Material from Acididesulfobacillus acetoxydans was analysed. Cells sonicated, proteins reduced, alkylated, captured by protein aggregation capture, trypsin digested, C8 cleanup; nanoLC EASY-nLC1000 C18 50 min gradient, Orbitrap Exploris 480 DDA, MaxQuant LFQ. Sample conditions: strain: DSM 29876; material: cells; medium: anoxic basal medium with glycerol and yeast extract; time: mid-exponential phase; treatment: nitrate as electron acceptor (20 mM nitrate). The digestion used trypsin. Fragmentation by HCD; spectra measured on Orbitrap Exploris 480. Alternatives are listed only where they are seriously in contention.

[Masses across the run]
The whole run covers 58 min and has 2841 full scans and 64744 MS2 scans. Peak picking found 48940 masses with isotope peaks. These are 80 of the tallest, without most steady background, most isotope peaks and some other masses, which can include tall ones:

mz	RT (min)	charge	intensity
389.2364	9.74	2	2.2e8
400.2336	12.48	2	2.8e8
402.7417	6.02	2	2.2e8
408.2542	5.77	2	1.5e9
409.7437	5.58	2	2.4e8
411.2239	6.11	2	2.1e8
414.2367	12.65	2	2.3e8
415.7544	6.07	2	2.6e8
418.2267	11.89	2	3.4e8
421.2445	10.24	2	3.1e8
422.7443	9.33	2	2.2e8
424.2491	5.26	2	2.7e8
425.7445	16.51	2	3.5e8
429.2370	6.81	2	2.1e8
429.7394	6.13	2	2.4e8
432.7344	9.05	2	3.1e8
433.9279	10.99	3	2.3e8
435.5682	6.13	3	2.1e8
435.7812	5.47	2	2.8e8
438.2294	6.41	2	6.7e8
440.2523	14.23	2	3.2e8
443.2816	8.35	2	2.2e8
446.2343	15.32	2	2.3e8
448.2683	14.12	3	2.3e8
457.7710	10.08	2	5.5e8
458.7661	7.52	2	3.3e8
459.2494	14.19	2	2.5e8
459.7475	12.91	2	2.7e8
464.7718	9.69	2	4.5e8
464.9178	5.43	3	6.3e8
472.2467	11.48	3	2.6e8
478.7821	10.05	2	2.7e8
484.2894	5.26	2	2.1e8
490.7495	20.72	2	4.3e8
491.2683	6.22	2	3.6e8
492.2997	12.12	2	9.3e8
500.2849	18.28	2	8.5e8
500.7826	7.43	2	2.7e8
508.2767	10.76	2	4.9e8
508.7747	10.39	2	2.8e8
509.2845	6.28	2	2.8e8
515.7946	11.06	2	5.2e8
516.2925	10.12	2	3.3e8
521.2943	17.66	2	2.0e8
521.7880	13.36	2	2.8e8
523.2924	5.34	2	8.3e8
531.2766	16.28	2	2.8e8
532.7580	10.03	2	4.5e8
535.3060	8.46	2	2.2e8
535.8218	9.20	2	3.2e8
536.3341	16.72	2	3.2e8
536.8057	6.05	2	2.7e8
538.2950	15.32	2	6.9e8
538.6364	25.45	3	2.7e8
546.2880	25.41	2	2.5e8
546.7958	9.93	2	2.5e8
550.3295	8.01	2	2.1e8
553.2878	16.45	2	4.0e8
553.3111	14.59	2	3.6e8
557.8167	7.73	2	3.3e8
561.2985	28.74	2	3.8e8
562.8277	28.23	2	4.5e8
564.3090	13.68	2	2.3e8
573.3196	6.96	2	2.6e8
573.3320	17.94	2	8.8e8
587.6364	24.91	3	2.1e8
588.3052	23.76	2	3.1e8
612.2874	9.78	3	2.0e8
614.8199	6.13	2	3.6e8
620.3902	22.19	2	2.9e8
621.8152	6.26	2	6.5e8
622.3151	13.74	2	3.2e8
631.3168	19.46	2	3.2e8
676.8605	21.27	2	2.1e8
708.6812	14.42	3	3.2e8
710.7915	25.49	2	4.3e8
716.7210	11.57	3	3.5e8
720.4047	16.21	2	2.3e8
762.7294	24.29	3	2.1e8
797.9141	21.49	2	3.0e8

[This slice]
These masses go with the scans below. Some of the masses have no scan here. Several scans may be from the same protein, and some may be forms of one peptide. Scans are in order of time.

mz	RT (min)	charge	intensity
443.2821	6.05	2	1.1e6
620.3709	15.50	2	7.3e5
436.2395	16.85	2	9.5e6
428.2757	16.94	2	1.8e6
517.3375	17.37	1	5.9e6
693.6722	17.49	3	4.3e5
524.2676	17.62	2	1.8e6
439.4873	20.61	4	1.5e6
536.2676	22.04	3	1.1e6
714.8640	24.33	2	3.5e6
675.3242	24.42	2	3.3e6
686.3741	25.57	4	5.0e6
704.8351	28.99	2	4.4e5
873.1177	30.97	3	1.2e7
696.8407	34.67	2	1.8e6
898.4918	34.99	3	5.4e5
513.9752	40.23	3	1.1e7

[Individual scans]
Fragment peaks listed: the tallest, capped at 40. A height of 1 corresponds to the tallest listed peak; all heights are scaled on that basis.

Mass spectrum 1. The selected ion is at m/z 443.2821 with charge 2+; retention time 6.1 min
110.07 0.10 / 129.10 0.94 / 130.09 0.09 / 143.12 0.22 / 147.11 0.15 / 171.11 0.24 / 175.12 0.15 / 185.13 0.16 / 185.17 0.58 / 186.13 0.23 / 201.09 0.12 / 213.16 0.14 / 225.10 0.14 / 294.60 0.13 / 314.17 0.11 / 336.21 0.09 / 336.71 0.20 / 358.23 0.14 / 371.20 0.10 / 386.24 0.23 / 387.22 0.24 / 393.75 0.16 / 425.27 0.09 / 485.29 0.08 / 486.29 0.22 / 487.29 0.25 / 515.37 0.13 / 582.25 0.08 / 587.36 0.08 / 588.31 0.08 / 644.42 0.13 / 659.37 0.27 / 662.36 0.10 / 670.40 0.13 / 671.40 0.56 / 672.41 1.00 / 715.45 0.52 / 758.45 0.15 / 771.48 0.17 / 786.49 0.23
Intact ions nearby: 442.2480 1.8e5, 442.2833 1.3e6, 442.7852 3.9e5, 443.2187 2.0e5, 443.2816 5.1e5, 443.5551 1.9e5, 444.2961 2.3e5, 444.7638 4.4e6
Peptide candidates: {"VAAEVIRK": "99%"}
Peak assignments:
110.07 0.10 unassigned / 129.10 0.94 y1-18 / 130.09 0.09 y1-17 / 143.12 0.22 a2 / 147.11 0.15 y1 / 171.11 0.24 b2 / 175.12 0.15 unassigned / 185.13 0.16 unassigned / 185.17 0.58 unassigned / 186.13 0.23 unassigned / 201.09 0.12 unassigned / 213.16 0.14 unassigned / 225.10 0.14 unassigned / 294.60 0.13 unassigned / 314.17 0.11 unassigned / 336.21 0.09 unassigned / 336.71 0.20 unassigned / 358.23 0.14 y6^2 / 371.20 0.10 b4 / 386.24 0.23 unassigned / 387.22 0.24 unassigned / 393.75 0.16 y7^2 / 425.27 0.09 unassigned / 485.29 0.08 unassigned / 486.29 0.22 unassigned / 487.29 0.25 unassigned / 515.37 0.13 y4 / 582.25 0.08 unassigned / 587.36 0.08 unassigned / 588.31 0.08 unassigned / 644.42 0.13 y5 / 659.37 0.27 unassigned / 662.36 0.10 unassigned / 670.40 0.13 unassigned / 671.40 0.56 unassigned / 672.41 1.00 unassigned / 715.45 0.52 y6 / 758.45 0.15 unassigned / 771.48 0.17 unassigned / 786.49 0.23 y7

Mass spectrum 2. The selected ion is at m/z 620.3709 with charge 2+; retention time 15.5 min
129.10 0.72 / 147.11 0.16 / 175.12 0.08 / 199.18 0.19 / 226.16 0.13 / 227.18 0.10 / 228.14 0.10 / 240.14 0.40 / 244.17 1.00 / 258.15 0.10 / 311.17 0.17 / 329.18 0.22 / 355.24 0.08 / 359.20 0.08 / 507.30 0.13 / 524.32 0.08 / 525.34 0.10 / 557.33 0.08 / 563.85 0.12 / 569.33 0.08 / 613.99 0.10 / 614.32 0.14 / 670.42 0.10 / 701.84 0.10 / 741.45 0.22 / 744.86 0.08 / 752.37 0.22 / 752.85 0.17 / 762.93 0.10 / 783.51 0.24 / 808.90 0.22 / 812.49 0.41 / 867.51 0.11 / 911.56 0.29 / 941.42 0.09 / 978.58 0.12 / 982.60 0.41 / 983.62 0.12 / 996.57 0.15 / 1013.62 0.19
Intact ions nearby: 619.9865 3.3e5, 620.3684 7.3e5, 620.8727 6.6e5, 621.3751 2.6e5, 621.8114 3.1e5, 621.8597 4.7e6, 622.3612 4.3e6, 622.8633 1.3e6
Peptide candidates: {"EKAVAALVVDPK": "99%"}
Peak assignments:
129.10 0.72 y1-18 / 147.11 0.16 y1 / 175.12 0.08 unassigned / 199.18 0.19 unassigned / 226.16 0.13 y2-18 / 227.18 0.10 unassigned / 228.14 0.10 unassigned / 240.14 0.40 b2-18 / 244.17 1.00 y2 / 258.15 0.10 b2 / 311.17 0.17 b3-18 / 329.18 0.22 b3 / 355.24 0.08 int(VAAL) / 359.20 0.08 y3 / 507.30 0.13 unassigned / 524.32 0.08 unassigned / 525.34 0.10 unassigned / 557.33 0.08 y5 / 563.85 0.12 unassigned / 569.33 0.08 unassigned / 613.99 0.10 unassigned / 614.32 0.14 unassigned / 670.42 0.10 y6 / 701.84 0.10 unassigned / 741.45 0.22 y7 / 744.86 0.08 unassigned / 752.37 0.22 unassigned / 752.85 0.17 unassigned / 762.93 0.10 unassigned / 783.51 0.24 unassigned / 808.90 0.22 unassigned / 812.49 0.41 y8 / 867.51 0.11 unassigned / 911.56 0.29 y9 / 941.42 0.09 unassigned / 978.58 0.12 unassigned / 982.60 0.41 y10 / 983.62 0.12 unassigned / 996.57 0.15 b10 / 1013.62 0.19 unassigned

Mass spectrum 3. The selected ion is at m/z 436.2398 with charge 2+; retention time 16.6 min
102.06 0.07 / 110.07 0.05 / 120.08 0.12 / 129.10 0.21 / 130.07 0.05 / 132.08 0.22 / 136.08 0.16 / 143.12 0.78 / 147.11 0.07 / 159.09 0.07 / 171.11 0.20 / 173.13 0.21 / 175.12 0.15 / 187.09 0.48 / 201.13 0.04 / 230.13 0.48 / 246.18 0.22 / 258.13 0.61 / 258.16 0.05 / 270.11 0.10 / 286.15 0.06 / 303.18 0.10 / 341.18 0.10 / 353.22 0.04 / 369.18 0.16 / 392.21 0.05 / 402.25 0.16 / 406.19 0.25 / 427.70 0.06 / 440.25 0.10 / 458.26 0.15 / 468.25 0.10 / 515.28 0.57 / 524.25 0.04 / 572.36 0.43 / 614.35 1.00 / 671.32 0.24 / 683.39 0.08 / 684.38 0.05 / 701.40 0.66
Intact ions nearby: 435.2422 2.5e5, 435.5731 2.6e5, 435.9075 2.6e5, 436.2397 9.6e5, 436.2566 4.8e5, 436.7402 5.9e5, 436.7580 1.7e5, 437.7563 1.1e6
Peptide candidates: {"AWVGPDVK": "99%"}
Peak assignments:
102.06 0.07 unassigned / 110.07 0.05 unassigned / 120.08 0.12 unassigned / 129.10 0.21 y1-18 / 130.07 0.05 unassigned / 132.08 0.22 unassigned / 136.08 0.16 unassigned / 143.12 0.78 unassigned / 147.11 0.07 y1 / 159.09 0.07 immonium W / 171.11 0.20 unassigned / 173.13 0.21 unassigned / 175.12 0.15 unassigned / 187.09 0.48 unassigned / 201.13 0.04 unassigned / 230.13 0.48 a2 / 246.18 0.22 y2 / 258.13 0.61 b2 / 258.16 0.05 unassigned / 270.11 0.10 int(GPD) / 286.15 0.06 unassigned / 303.18 0.10 unassigned / 341.18 0.10 unassigned / 353.22 0.04 unassigned / 369.18 0.16 int(VGPD) / 392.21 0.05 y7-17^2 / 402.25 0.16 unassigned / 406.19 0.25 unassigned / 427.70 0.06 unassigned / 440.25 0.10 y4-18 / 458.26 0.15 y4 / 468.25 0.10 unassigned / 515.28 0.57 y5 / 524.25 0.04 unassigned / 572.36 0.43 unassigned / 614.35 1.00 y6 / 671.32 0.24 unassigned / 683.39 0.08 unassigned / 684.38 0.05 unassigned / 701.40 0.66 unassigned

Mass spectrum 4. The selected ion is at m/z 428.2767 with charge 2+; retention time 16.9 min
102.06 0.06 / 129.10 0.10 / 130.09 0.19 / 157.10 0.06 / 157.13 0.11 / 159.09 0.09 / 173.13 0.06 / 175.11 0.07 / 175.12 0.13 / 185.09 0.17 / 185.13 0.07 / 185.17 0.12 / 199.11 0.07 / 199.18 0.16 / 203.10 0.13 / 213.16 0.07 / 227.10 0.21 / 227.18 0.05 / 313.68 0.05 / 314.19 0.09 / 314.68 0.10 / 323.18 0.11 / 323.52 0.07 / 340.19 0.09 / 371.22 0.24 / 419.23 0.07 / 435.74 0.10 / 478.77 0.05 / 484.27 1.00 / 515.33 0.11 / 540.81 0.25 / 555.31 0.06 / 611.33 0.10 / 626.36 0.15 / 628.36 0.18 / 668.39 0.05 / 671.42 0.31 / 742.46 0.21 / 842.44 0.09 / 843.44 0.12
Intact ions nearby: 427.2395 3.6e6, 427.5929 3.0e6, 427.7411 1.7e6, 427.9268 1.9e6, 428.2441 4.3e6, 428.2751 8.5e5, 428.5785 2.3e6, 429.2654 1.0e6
Peptide candidates: {"IAGVILNR": "99%"}
Peak assignments:
102.06 0.06 unassigned / 129.10 0.10 unassigned / 130.09 0.19 unassigned / 157.10 0.06 unassigned / 157.13 0.11 a2 / 159.09 0.09 unassigned / 173.13 0.06 unassigned / 175.11 0.07 unassigned / 175.12 0.13 y1 / 185.09 0.17 unassigned / 185.13 0.07 b2 / 185.17 0.12 unassigned / 199.11 0.07 unassigned / 199.18 0.16 unassigned / 203.10 0.13 unassigned / 213.16 0.07 unassigned / 227.10 0.21 unassigned / 227.18 0.05 unassigned / 313.68 0.05 unassigned / 314.19 0.09 unassigned / 314.68 0.10 unassigned / 323.18 0.11 unassigned / 323.52 0.07 unassigned / 340.19 0.09 unassigned / 371.22 0.24 unassigned / 419.23 0.07 unassigned / 435.74 0.10 unassigned / 478.77 0.05 unassigned / 484.27 1.00 unassigned / 515.33 0.11 y4 / 540.81 0.25 unassigned / 555.31 0.06 unassigned / 611.33 0.10 unassigned / 626.36 0.15 unassigned / 628.36 0.18 unassigned / 668.39 0.05 unassigned / 671.42 0.31 y6 / 742.46 0.21 y7 / 842.44 0.09 unassigned / 843.44 0.12 unassigned

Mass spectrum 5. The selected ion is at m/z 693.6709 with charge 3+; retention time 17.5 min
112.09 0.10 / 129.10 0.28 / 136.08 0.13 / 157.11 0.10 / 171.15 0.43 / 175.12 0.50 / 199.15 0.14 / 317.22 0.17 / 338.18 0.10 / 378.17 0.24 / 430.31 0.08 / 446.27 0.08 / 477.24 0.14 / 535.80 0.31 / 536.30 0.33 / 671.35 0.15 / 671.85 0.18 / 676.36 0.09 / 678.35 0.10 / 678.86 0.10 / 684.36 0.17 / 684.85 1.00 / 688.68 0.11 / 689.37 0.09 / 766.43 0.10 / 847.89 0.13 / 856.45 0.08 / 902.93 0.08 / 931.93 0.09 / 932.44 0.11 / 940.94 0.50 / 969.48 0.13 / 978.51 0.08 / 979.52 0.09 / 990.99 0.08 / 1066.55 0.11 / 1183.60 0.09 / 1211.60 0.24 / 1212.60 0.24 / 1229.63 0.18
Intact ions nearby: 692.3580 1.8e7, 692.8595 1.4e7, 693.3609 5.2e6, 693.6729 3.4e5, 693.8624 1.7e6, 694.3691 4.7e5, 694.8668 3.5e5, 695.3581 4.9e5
Peptide candidates: {"VVSVGDDAITIDKESHVEK plus a calcium ion in place of two protons (+37.947 Da), site not determined": "40%"}
Peak assignments:
112.09 0.10 unassigned / 129.10 0.28 y1-18 / 136.08 0.13 unassigned / 157.11 0.10 unassigned / 171.15 0.43 a2 / 175.12 0.50 unassigned / 199.15 0.14 b2 / 317.22 0.17 unassigned / 338.18 0.10 unassigned / 378.17 0.24 unassigned / 430.31 0.08 unassigned / 446.27 0.08 unassigned / 477.24 0.14 unassigned / 535.80 0.31 unassigned / 536.30 0.33 unassigned / 671.35 0.15 unassigned / 671.85 0.18 unassigned / 676.36 0.09 unassigned / 678.35 0.10 unassigned / 678.86 0.10 unassigned / 684.36 0.17 unassigned / 684.85 1.00 unassigned / 688.68 0.11 unassigned / 689.37 0.09 unassigned / 766.43 0.10 unassigned / 847.89 0.13 y15^2 / 856.45 0.08 b9 / 902.93 0.08 unassigned / 931.93 0.09 y17-18^2 / 932.44 0.11 y17-17^2 / 940.94 0.50 y17^2 / 969.48 0.13 unassigned / 978.51 0.08 unassigned / 979.52 0.09 unassigned / 990.99 0.08 unassigned / 1066.55 0.11 unassigned / 1183.60 0.09 unassigned / 1211.60 0.24 unassigned / 1212.60 0.24 unassigned / 1229.63 0.18 unassigned

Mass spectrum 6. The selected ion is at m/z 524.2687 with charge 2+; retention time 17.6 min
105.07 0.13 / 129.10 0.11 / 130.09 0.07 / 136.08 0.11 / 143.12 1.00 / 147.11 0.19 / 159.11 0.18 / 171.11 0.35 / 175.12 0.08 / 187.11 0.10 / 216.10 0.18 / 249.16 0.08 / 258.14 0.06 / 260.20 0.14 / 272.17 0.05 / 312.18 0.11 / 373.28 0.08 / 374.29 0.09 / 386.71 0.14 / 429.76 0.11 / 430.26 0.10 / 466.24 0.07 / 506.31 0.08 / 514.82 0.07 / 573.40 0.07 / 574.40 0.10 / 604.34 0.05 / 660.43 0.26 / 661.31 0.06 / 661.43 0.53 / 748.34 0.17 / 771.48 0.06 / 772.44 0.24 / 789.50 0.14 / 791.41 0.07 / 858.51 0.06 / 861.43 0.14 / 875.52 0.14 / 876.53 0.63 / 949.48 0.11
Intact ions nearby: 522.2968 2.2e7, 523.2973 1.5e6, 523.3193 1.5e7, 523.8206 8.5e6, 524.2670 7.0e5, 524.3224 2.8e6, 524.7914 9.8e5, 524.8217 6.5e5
Peptide candidates: {"SVLSSFDHR": "90%"}
Peak assignments:
105.07 0.13 unassigned / 129.10 0.11 unassigned / 130.09 0.07 unassigned / 136.08 0.11 unassigned / 143.12 1.00 unassigned / 147.11 0.19 unassigned / 159.11 0.18 a2 / 171.11 0.35 unassigned / 175.12 0.08 y1 / 187.11 0.10 b2 / 216.10 0.18 unassigned / 249.16 0.08 unassigned / 258.14 0.06 unassigned / 260.20 0.14 unassigned / 272.17 0.05 unassigned / 312.18 0.11 y2 / 373.28 0.08 unassigned / 374.29 0.09 unassigned / 386.71 0.14 unassigned / 429.76 0.11 unassigned / 430.26 0.10 unassigned / 466.24 0.07 unassigned / 506.31 0.08 unassigned / 514.82 0.07 unassigned / 573.40 0.07 unassigned / 574.40 0.10 unassigned / 604.34 0.05 unassigned / 660.43 0.26 unassigned / 661.31 0.06 y5 / 661.43 0.53 unassigned / 748.34 0.17 y6 / 771.48 0.06 unassigned / 772.44 0.24 unassigned / 789.50 0.14 unassigned / 791.41 0.07 unassigned / 858.51 0.06 unassigned / 861.43 0.14 y7 / 875.52 0.14 unassigned / 876.53 0.63 unassigned / 949.48 0.11 unassigned
Probably co-isolated: GLSQSTVILK [z=2] - 147.11 y1, 171.11 b2, 258.14 b3, 260.20 y2, 373.28 y3, 573.40 y5, 660.43 y6, 875.52 y8

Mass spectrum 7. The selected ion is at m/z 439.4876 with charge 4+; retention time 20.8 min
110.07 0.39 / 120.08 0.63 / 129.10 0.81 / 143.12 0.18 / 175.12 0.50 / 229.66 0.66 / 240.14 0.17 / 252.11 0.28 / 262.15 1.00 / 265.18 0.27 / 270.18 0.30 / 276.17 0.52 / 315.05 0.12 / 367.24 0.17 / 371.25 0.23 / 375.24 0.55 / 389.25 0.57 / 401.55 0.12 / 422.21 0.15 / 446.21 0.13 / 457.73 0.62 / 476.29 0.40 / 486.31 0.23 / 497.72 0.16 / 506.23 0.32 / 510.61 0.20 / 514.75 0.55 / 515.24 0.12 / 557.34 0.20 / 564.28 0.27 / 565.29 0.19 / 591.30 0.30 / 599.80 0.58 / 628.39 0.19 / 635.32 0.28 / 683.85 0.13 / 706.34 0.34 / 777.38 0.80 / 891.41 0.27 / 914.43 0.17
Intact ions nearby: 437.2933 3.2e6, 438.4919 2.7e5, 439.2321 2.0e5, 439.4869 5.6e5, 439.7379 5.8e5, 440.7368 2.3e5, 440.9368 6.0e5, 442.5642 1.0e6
Peptide candidates: {"FKLPAAVNHADDTLSR": "99%"}
Peak assignments:
110.07 0.39 immonium H / 120.08 0.63 immonium F / 129.10 0.81 unassigned / 143.12 0.18 unassigned / 175.12 0.50 y1 / 229.66 0.66 unassigned / 240.14 0.17 int(PAA) / 252.11 0.28 int(NH) / 262.15 1.00 y2 / 265.18 0.27 unassigned / 270.18 0.30 unassigned / 276.17 0.52 b2 / 315.05 0.12 unassigned / 367.24 0.17 unassigned / 371.25 0.23 b3-18 / 375.24 0.55 y3 / 389.25 0.57 b3 / 401.55 0.12 unassigned / 422.21 0.15 int(AVNH) / 446.21 0.13 unassigned / 457.73 0.62 y8^2 / 476.29 0.40 y4 / 486.31 0.23 b4 / 497.72 0.16 unassigned / 506.23 0.32 y9-17^2 / 510.61 0.20 unassigned / 514.75 0.55 y9^2 / 515.24 0.12 unassigned / 557.34 0.20 b5 / 564.28 0.27 y10^2 / 565.29 0.19 unassigned / 591.30 0.30 y5 / 599.80 0.58 y11^2 / 628.39 0.19 b6 / 635.32 0.28 y12^2 / 683.85 0.13 y13^2 / 706.34 0.34 y6 / 777.38 0.80 y7 / 891.41 0.27 unassigned / 914.43 0.17 y8

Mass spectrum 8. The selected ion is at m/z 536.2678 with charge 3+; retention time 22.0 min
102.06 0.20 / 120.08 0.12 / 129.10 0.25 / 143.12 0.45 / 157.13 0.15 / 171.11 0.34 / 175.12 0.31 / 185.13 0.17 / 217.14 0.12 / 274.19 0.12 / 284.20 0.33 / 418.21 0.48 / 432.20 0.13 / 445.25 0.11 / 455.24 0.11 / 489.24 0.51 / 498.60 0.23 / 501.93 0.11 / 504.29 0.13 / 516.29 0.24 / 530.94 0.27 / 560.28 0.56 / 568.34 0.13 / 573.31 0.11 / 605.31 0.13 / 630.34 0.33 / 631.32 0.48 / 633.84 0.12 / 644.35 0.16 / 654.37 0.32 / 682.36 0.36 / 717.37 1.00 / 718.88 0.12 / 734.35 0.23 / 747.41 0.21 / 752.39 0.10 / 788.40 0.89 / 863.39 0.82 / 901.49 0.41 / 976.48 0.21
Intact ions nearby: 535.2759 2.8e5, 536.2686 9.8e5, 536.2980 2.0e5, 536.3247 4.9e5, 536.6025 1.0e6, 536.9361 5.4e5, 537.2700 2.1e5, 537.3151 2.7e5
Peptide candidates: {"TREFAEELAAAGADR": "99%"}
Peak assignments:
102.06 0.20 immonium E / 120.08 0.12 immonium F / 129.10 0.25 unassigned / 143.12 0.45 unassigned / 157.13 0.15 unassigned / 171.11 0.34 unassigned / 175.12 0.31 y1 / 185.13 0.17 unassigned / 217.14 0.12 unassigned / 274.19 0.12 unassigned / 284.20 0.33 unassigned / 418.21 0.48 y4 / 432.20 0.13 b7^2 / 445.25 0.11 unassigned / 455.24 0.11 unassigned / 489.24 0.51 y5 / 498.60 0.23 unassigned / 501.93 0.11 unassigned / 504.29 0.13 unassigned / 516.29 0.24 unassigned / 530.94 0.27 unassigned / 560.28 0.56 y6 / 568.34 0.13 unassigned / 573.31 0.11 unassigned / 605.31 0.13 b5 / 630.34 0.33 unassigned / 631.32 0.48 y7 / 633.84 0.12 unassigned / 644.35 0.16 unassigned / 654.37 0.32 unassigned / 682.36 0.36 unassigned / 717.37 1.00 unassigned / 718.88 0.12 unassigned / 734.35 0.23 b6 / 747.41 0.21 unassigned / 752.39 0.10 unassigned / 788.40 0.89 unassigned / 863.39 0.82 b7 / 901.49 0.41 unassigned / 976.48 0.21 b8

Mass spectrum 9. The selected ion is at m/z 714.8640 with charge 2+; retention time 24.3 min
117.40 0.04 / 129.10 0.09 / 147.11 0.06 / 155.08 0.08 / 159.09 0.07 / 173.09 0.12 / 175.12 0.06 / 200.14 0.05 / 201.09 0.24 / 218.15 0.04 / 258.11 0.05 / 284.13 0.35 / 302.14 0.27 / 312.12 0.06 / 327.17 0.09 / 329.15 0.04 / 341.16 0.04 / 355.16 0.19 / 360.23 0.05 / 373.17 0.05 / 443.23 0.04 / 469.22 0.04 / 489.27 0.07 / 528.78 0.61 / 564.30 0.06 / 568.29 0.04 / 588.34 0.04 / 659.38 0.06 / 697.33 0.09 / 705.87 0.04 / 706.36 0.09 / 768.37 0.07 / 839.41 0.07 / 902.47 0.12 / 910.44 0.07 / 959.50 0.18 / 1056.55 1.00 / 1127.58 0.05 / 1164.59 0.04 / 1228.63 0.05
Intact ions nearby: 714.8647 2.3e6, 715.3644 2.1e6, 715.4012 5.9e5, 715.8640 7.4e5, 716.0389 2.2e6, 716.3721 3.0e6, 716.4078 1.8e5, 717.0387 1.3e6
Peptide candidates: {"AETAPGWGAVEAAAK": "99%"}
Peak assignments:
117.40 0.04 unassigned / 129.10 0.09 y1-18 / 147.11 0.06 y1 / 155.08 0.08 int(PG) / 159.09 0.07 immonium W / 173.09 0.12 a2 / 175.12 0.06 unassigned / 200.14 0.05 y2-18 / 201.09 0.24 b2 / 218.15 0.04 y2 / 258.11 0.05 unassigned / 284.13 0.35 b3-18 / 302.14 0.27 b3 / 312.12 0.06 unassigned / 327.17 0.09 int(TAPG) / 329.15 0.04 unassigned / 341.16 0.04 int(PGW) / 355.16 0.19 b4-18 / 360.23 0.05 y4 / 373.17 0.05 b4 / 443.23 0.04 y9-17^2 / 469.22 0.04 int(PGWGA) / 489.27 0.07 y5 / 528.78 0.61 y11^2 / 564.30 0.06 y12^2 / 568.29 0.04 int(PGWGAV) / 588.34 0.04 y6 / 659.38 0.06 y7 / 697.33 0.09 unassigned / 705.87 0.04 unassigned / 706.36 0.09 unassigned / 768.37 0.07 unassigned / 839.41 0.07 unassigned / 902.47 0.12 y9 / 910.44 0.07 unassigned / 959.50 0.18 y10 / 1056.55 1.00 y11 / 1127.58 0.05 y12 / 1164.59 0.04 unassigned / 1228.63 0.05 y13

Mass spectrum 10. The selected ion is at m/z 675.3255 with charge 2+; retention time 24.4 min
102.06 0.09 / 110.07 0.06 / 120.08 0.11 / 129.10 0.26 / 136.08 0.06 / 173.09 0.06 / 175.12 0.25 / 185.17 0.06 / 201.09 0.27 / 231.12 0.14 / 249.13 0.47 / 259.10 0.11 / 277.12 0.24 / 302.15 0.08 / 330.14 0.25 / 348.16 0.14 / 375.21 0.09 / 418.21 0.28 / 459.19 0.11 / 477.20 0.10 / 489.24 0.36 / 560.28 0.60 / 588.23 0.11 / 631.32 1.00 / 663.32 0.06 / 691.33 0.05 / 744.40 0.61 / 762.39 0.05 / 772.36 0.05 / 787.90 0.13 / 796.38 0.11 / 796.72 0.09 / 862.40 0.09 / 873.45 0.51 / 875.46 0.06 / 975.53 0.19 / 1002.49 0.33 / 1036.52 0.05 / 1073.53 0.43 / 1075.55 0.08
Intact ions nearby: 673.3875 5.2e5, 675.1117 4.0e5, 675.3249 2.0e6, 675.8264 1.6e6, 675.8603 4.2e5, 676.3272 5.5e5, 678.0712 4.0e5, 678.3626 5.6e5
Compared with scan 8, the neutral mass is about 257.15 Da lighter. The peaks in common include that scan's y1, y4, y5, y6 and y7. Moved by the same mass: that scan's b5 to 348.16 (b3 here), b6 to 477.20 (b4 here).
Peptide candidates: {"EFAEELAAAGADR": "99%"}
Peak assignments:
102.06 0.09 a1 / 110.07 0.06 unassigned / 120.08 0.11 immonium F / 129.10 0.26 unassigned / 136.08 0.06 unassigned / 173.09 0.06 int(AE-28) / 175.12 0.25 y1 / 185.17 0.06 unassigned / 201.09 0.27 int(AE) / 231.12 0.14 unassigned / 249.13 0.47 a2 / 259.10 0.11 unassigned / 277.12 0.24 b2 / 302.15 0.08 unassigned / 330.14 0.25 unassigned / 348.16 0.14 b3 / 375.21 0.09 unassigned / 418.21 0.28 y4 / 459.19 0.11 b4-18 / 477.20 0.10 b4 / 489.24 0.36 y5 / 560.28 0.60 y6 / 588.23 0.11 b5-18 / 631.32 1.00 y7 / 663.32 0.06 unassigned / 691.33 0.05 unassigned / 744.40 0.61 y8 / 762.39 0.05 unassigned / 772.36 0.05 b7-18 / 787.90 0.13 unassigned / 796.38 0.11 unassigned / 796.72 0.09 unassigned / 862.40 0.09 unassigned / 873.45 0.51 y9 / 875.46 0.06 unassigned / 975.53 0.19 unassigned / 1002.49 0.33 y10 / 1036.52 0.05 unassigned / 1073.53 0.43 y11 / 1075.55 0.08 unassigned

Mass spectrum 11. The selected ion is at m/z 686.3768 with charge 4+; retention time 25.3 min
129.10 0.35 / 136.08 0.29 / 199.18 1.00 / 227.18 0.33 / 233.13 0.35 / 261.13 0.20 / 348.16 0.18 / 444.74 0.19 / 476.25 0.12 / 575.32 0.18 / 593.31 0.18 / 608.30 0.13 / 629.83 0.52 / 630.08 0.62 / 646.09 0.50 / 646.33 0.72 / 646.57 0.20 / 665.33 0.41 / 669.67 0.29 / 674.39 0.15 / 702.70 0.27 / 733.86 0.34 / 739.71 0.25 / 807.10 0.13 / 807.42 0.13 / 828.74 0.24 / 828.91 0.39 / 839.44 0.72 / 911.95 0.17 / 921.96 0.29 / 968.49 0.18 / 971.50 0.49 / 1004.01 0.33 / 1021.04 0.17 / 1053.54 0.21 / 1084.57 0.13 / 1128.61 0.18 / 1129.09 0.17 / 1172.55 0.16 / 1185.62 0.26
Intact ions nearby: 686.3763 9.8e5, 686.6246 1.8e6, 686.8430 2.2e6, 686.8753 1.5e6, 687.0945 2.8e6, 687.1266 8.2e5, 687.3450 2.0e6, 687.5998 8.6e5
Peptide candidates: {"IIPYSKVVSVGDDAITIDKESHVEK": "90%"}
Peak assignments:
129.10 0.35 y1-18 / 136.08 0.29 immonium Y / 199.18 1.00 a2 / 227.18 0.33 b2 / 233.13 0.35 unassigned / 261.13 0.20 unassigned / 348.16 0.18 int(PYS) / 444.74 0.19 unassigned / 476.25 0.12 int(PYSK) / 575.32 0.18 int(PYSKV) / 593.31 0.18 y10^2 / 608.30 0.13 unassigned / 629.83 0.52 y23^4 / 630.08 0.62 y23^4 iso1 / 646.09 0.50 unassigned / 646.33 0.72 unassigned / 646.57 0.20 unassigned / 665.33 0.41 unassigned / 669.67 0.29 unassigned / 674.39 0.15 int(PYSKVV) / 702.70 0.27 unassigned / 733.86 0.34 unassigned / 739.71 0.25 unassigned / 807.10 0.13 y22^3 / 807.42 0.13 unassigned / 828.74 0.24 unassigned / 828.91 0.39 y15^2 / 839.44 0.72 y23^3 / 911.95 0.17 unassigned / 921.96 0.29 y17^2 / 968.49 0.18 unassigned / 971.50 0.49 y8 / 1004.01 0.33 unassigned / 1021.04 0.17 y19^2 / 1053.54 0.21 unassigned / 1084.57 0.13 y9 / 1128.61 0.18 y21^2 / 1129.09 0.17 unassigned / 1172.55 0.16 unassigned / 1185.62 0.26 y10

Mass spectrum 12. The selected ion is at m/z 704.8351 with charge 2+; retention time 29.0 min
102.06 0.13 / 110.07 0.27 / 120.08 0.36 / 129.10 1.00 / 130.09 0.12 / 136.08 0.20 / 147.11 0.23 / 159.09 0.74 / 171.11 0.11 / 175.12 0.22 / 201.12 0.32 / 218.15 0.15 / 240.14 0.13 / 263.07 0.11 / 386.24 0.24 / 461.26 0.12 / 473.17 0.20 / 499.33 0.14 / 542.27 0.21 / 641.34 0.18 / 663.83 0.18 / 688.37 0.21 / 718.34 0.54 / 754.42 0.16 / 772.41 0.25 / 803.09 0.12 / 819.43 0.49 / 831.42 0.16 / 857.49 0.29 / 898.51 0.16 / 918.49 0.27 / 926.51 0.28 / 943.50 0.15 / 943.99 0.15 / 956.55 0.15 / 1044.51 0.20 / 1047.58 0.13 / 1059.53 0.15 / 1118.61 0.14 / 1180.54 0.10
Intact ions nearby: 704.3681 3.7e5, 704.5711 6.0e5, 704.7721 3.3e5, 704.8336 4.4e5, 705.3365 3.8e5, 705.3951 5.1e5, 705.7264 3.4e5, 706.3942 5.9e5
Peptide candidates: {"EVDM[+15.9949]VMNLGWAK": "99%"}
Peak assignments:
102.06 0.13 a1 / 110.07 0.27 unassigned / 120.08 0.36 unassigned / 129.10 1.00 y1-18 / 130.09 0.12 y1-17 / 136.08 0.20 unassigned / 147.11 0.23 y1 / 159.09 0.74 immonium W / 171.11 0.11 unassigned / 175.12 0.22 unassigned / 201.12 0.32 a2 / 218.15 0.15 y2 / 240.14 0.13 unassigned / 263.07 0.11 unassigned / 386.24 0.24 unassigned / 461.26 0.12 y4 / 473.17 0.20 b4-18 / 499.33 0.14 unassigned / 542.27 0.21 unassigned / 641.34 0.18 unassigned / 663.83 0.18 unassigned / 688.37 0.21 y6 / 718.34 0.54 unassigned / 754.42 0.16 unassigned / 772.41 0.25 unassigned / 803.09 0.12 unassigned / 819.43 0.49 y7 / 831.42 0.16 unassigned / 857.49 0.29 unassigned / 898.51 0.16 unassigned / 918.49 0.27 y8 / 926.51 0.28 unassigned / 943.50 0.15 unassigned / 943.99 0.15 unassigned / 956.55 0.15 unassigned / 1044.51 0.20 unassigned / 1047.58 0.13 unassigned / 1059.53 0.15 unassigned / 1118.61 0.14 unassigned / 1180.54 0.10 y10
Probably co-isolated: QRQEVLTAWPTGKEVDFDEAVAYQKELPAAK [z=5] - 386.24 y4, 542.27 b4, 641.34 b5, 754.42 b6, 926.51 b8, 1047.58 y9

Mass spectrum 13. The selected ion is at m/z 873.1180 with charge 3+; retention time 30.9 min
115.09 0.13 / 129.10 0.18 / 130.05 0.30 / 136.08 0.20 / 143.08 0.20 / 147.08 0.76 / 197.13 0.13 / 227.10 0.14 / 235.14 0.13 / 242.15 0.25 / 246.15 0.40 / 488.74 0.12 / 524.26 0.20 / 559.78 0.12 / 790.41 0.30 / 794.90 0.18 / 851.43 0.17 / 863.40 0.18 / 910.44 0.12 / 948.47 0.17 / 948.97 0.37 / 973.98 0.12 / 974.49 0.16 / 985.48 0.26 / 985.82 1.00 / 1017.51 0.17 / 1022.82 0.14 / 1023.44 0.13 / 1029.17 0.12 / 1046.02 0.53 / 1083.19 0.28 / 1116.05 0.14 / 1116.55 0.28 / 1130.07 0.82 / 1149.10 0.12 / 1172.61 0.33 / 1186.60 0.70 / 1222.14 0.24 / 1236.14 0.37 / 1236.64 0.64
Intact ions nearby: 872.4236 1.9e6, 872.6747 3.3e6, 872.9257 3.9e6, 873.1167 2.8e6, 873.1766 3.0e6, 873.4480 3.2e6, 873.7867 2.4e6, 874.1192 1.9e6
Peptide candidates: {"TREFAEELAAAGADRLGTSSGPALVQ": "99%"}
Peak assignments:
115.09 0.13 int(AA-28) / 129.10 0.18 unassigned / 130.05 0.30 y1-17 / 136.08 0.20 unassigned / 143.08 0.20 int(AA) / 147.08 0.76 y1 / 197.13 0.13 unassigned / 227.10 0.14 unassigned / 235.14 0.13 unassigned / 242.15 0.25 unassigned / 246.15 0.40 y2 / 488.74 0.12 b8^2 / 524.26 0.20 b9^2 / 559.78 0.12 b10^2 / 790.41 0.30 unassigned / 794.90 0.18 b15^2 / 851.43 0.17 b16^2 / 863.40 0.18 b7 / 910.44 0.12 unassigned / 948.47 0.17 unassigned / 948.97 0.37 unassigned / 973.98 0.12 b19^2 / 974.49 0.16 b19^2 iso1 / 985.48 0.26 unassigned / 985.82 1.00 unassigned / 1017.51 0.17 b20^2 / 1022.82 0.14 unassigned / 1023.44 0.13 unassigned / 1029.17 0.12 unassigned / 1046.02 0.53 b21^2 / 1083.19 0.28 unassigned / 1116.05 0.14 unassigned / 1116.55 0.28 unassigned / 1130.07 0.82 b23^2 / 1149.10 0.12 unassigned / 1172.61 0.33 unassigned / 1186.60 0.70 b24^2 / 1222.14 0.24 unassigned / 1236.14 0.37 b25^2 / 1236.64 0.64 b25^2 iso1

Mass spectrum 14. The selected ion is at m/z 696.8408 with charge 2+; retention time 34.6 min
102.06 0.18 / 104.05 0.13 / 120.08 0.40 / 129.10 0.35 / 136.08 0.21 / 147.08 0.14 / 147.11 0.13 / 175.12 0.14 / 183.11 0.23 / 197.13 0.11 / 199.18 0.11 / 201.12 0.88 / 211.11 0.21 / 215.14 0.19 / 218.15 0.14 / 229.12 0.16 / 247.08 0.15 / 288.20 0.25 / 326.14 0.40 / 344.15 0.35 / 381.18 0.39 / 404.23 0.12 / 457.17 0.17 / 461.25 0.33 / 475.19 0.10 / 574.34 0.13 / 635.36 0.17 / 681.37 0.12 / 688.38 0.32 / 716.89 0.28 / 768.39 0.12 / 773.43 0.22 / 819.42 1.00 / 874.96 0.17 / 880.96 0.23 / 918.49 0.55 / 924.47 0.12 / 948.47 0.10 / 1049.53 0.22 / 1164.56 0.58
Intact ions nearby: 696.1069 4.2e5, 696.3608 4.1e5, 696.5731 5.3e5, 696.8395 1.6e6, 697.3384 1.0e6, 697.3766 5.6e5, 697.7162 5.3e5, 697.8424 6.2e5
Against scan 12, this peptide measures about 15.99 Da lighter. Shared peaks include scan 12's y1, y2, y4, y6, y7 and y8. Moved by the same mass: that scan's y10 to 1164.56.
Peptide candidates: {"EVDMVMNLGWAK": "99%"}
Peak assignments:
102.06 0.18 a1 / 104.05 0.13 immonium M / 120.08 0.40 unassigned / 129.10 0.35 y1-18 / 136.08 0.21 unassigned / 147.08 0.14 unassigned / 147.11 0.13 y1 / 175.12 0.14 unassigned / 183.11 0.23 unassigned / 197.13 0.11 unassigned / 199.18 0.11 unassigned / 201.12 0.88 a2 / 211.11 0.21 b2-18 / 215.14 0.19 unassigned / 218.15 0.14 y2 / 229.12 0.16 b2 / 247.08 0.15 int(DM) / 288.20 0.25 unassigned / 326.14 0.40 b3-18 / 344.15 0.35 b3 / 381.18 0.39 unassigned / 404.23 0.12 y3 / 457.17 0.17 b4-18 / 461.25 0.33 y4 / 475.19 0.10 b4 / 574.34 0.13 y5 / 635.36 0.17 unassigned / 681.37 0.12 unassigned / 688.38 0.32 y6 / 716.89 0.28 unassigned / 768.39 0.12 unassigned / 773.43 0.22 unassigned / 819.42 1.00 y7 / 874.96 0.17 unassigned / 880.96 0.23 unassigned / 918.49 0.55 y8 / 924.47 0.12 unassigned / 948.47 0.10 unassigned / 1049.53 0.22 y9 / 1164.56 0.58 y10

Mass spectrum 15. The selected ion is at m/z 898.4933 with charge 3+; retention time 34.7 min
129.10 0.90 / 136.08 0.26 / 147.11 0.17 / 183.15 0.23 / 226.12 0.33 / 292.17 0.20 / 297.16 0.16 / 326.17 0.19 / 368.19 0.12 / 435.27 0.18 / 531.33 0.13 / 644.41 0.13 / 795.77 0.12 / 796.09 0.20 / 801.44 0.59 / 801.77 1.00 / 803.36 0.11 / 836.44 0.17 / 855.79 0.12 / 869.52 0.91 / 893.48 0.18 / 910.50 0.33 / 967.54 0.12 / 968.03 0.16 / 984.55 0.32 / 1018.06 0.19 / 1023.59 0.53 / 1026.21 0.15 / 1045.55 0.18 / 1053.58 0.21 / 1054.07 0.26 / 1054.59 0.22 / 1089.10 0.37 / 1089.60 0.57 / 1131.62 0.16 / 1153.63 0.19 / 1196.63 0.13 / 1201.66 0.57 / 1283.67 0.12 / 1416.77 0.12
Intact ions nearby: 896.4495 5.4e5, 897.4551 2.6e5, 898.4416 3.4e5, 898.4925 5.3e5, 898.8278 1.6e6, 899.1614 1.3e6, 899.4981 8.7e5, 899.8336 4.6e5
Peptide candidates: {"KYPQAATGLLYASGPLRPWLYAEK": "90%"}
Peak assignments:
129.10 0.90 y1-18 / 136.08 0.26 immonium Y / 147.11 0.17 y1 / 183.15 0.23 unassigned / 226.12 0.33 unassigned / 292.17 0.20 b2 / 297.16 0.16 int(PQA) / 326.17 0.19 unassigned / 368.19 0.12 int(PQAA) / 435.27 0.18 unassigned / 531.33 0.13 unassigned / 644.41 0.13 unassigned / 795.77 0.12 unassigned / 796.09 0.20 unassigned / 801.44 0.59 y22^3 / 801.77 1.00 y22^3 iso1 / 803.36 0.11 unassigned / 836.44 0.17 unassigned / 855.79 0.12 unassigned / 869.52 0.91 unassigned / 893.48 0.18 unassigned / 910.50 0.33 unassigned / 967.54 0.12 y17^2 / 968.03 0.16 unassigned / 984.55 0.32 unassigned / 1018.06 0.19 y18^2 / 1023.59 0.53 unassigned / 1026.21 0.15 unassigned / 1045.55 0.18 y8-17 / 1053.58 0.21 y19^2 / 1054.07 0.26 unassigned / 1054.59 0.22 unassigned / 1089.10 0.37 y20^2 / 1089.60 0.57 y20^2 iso1 / 1131.62 0.16 unassigned / 1153.63 0.19 unassigned / 1196.63 0.13 unassigned / 1201.66 0.57 y22^2 / 1283.67 0.12 unassigned / 1416.77 0.12 y12

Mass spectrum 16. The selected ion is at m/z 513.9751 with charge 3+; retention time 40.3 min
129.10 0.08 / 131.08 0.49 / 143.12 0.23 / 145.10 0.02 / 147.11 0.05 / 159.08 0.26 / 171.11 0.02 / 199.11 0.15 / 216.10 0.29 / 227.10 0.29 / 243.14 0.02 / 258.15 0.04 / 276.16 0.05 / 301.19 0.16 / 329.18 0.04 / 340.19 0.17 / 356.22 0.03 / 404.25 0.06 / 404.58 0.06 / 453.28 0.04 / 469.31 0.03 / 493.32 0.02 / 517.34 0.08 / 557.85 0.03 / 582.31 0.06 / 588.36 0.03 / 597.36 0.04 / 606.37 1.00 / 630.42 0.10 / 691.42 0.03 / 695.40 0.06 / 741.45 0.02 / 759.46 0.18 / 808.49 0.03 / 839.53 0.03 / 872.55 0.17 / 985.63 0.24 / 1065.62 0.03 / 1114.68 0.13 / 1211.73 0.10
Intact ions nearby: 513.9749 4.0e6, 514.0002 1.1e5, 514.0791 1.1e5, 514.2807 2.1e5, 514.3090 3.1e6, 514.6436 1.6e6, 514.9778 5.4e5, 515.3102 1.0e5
Peptide candidates: {"SAGIPELLELLKEK": "99%"}
Peak assignments:
129.10 0.08 y1-18 / 131.08 0.49 a2 / 143.12 0.23 int(GI-28) / 145.10 0.02 unassigned / 147.11 0.05 y1 / 159.08 0.26 b2 / 171.11 0.02 int(GI) / 199.11 0.15 int(PE-28) / 216.10 0.29 b3 / 227.10 0.29 int(PE) / 243.14 0.02 int(EL) / 258.15 0.04 y2-18 / 276.16 0.05 y2 / 301.19 0.16 a4 / 329.18 0.04 b4 / 340.19 0.17 int(IPE) / 356.22 0.03 int(ELL) / 404.25 0.06 y3 / 404.58 0.06 unassigned / 453.28 0.04 int(IPEL) / 469.31 0.03 int(LLEL) / 493.32 0.02 y8^2 / 517.34 0.08 y4 / 557.85 0.03 y9^2 / 582.31 0.06 unassigned / 588.36 0.03 unassigned / 597.36 0.04 y10-18^2 / 606.37 1.00 y10^2 / 630.42 0.10 y5 / 691.42 0.03 y12^2 / 695.40 0.06 int(PELLEL) / 741.45 0.02 y6-18 / 759.46 0.18 y6 / 808.49 0.03 unassigned / 839.53 0.03 unassigned / 872.55 0.17 y7 / 985.63 0.24 y8 / 1065.62 0.03 unassigned / 1114.68 0.13 y9 / 1211.73 0.10 y10

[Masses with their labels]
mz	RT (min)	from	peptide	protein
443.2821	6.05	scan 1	VAAEVIRK	Glycerophosphodiester phosphodiesterase domain protein (A0A8S0WML7)
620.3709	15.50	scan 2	EKAVAALVVDPK	PRC-barrel domain protein (A0A8S0VVP1)
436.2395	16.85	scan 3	AWVGPDVK	deoC
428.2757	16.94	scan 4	IAGVILNR	cbiA
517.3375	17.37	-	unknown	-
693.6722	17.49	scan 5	VVSVGDDAITIDKESHVEK, carrying a calcium ion in place of two protons (+37.947 Da) at an undetermined site (only a guess)	PRC-barrel domain protein (A0A8S0VVP1), if the peptide is right
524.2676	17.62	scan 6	SVLSSFDHR	Glycerophosphodiester phosphodiesterase domain protein (A0A8S0WML7)
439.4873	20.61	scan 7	FKLPAAVNHADDTLSR	Glycerophosphodiester phosphodiesterase domain protein (A0A8S0WML7)
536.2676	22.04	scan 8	TREFAEELAAAGADR	deoC
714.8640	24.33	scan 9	AETAPGWGAVEAAAK	cbiA
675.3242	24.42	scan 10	EFAEELAAAGADR	deoC
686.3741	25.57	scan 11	IIPYSKVVSVGDDAITIDKESHVEK	PRC-barrel domain protein (A0A8S0VVP1)
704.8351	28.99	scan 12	EVDM[+15.9949]VMNLGWAK	deoC
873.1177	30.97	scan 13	TREFAEELAAAGADRLGTSSGPALVQ	deoC
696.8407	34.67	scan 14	EVDMVMNLGWAK	deoC
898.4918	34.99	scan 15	KYPQAATGLLYASGPLRPWLYAEK	Glycerophosphodiester phosphodiesterase domain protein (A0A8S0WML7)
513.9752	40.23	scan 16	SAGIPELLELLKEK	PRC-barrel domain protein (A0A8S0VVP1)

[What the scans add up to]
- Scans 1, 6, 7 and 15: 4 peptides of Glycerophosphodiester phosphodiesterase domain protein (DEACI_1307, A0A8S0WML7). These scans cover residues 134-173 and 231-246 of its 251 residues.
- Scans 2, 11 and 16: 3 peptides of PRC-barrel domain protein (DEACI_0527, A0A8S0VVP1). These scans cover residues 33-44 and 52-90 of its 256 residues. Scan 5 may belong here too.
- Scans 3, 8, 10, 12, 13 and 14: 5 peptides of Deoxyribose-phosphate aldolase (deoC, A0A8S0Y0U5). These scans cover residues 87-98, 173-180 and 189-214 of its 214 residues.
- Scans 4 and 9: 2 peptides of Cobyrinate a,c-diamide synthase (cbiA, A0A8S0W6P4). These scans cover residues 192-199 and 294-308 of its 541 residues.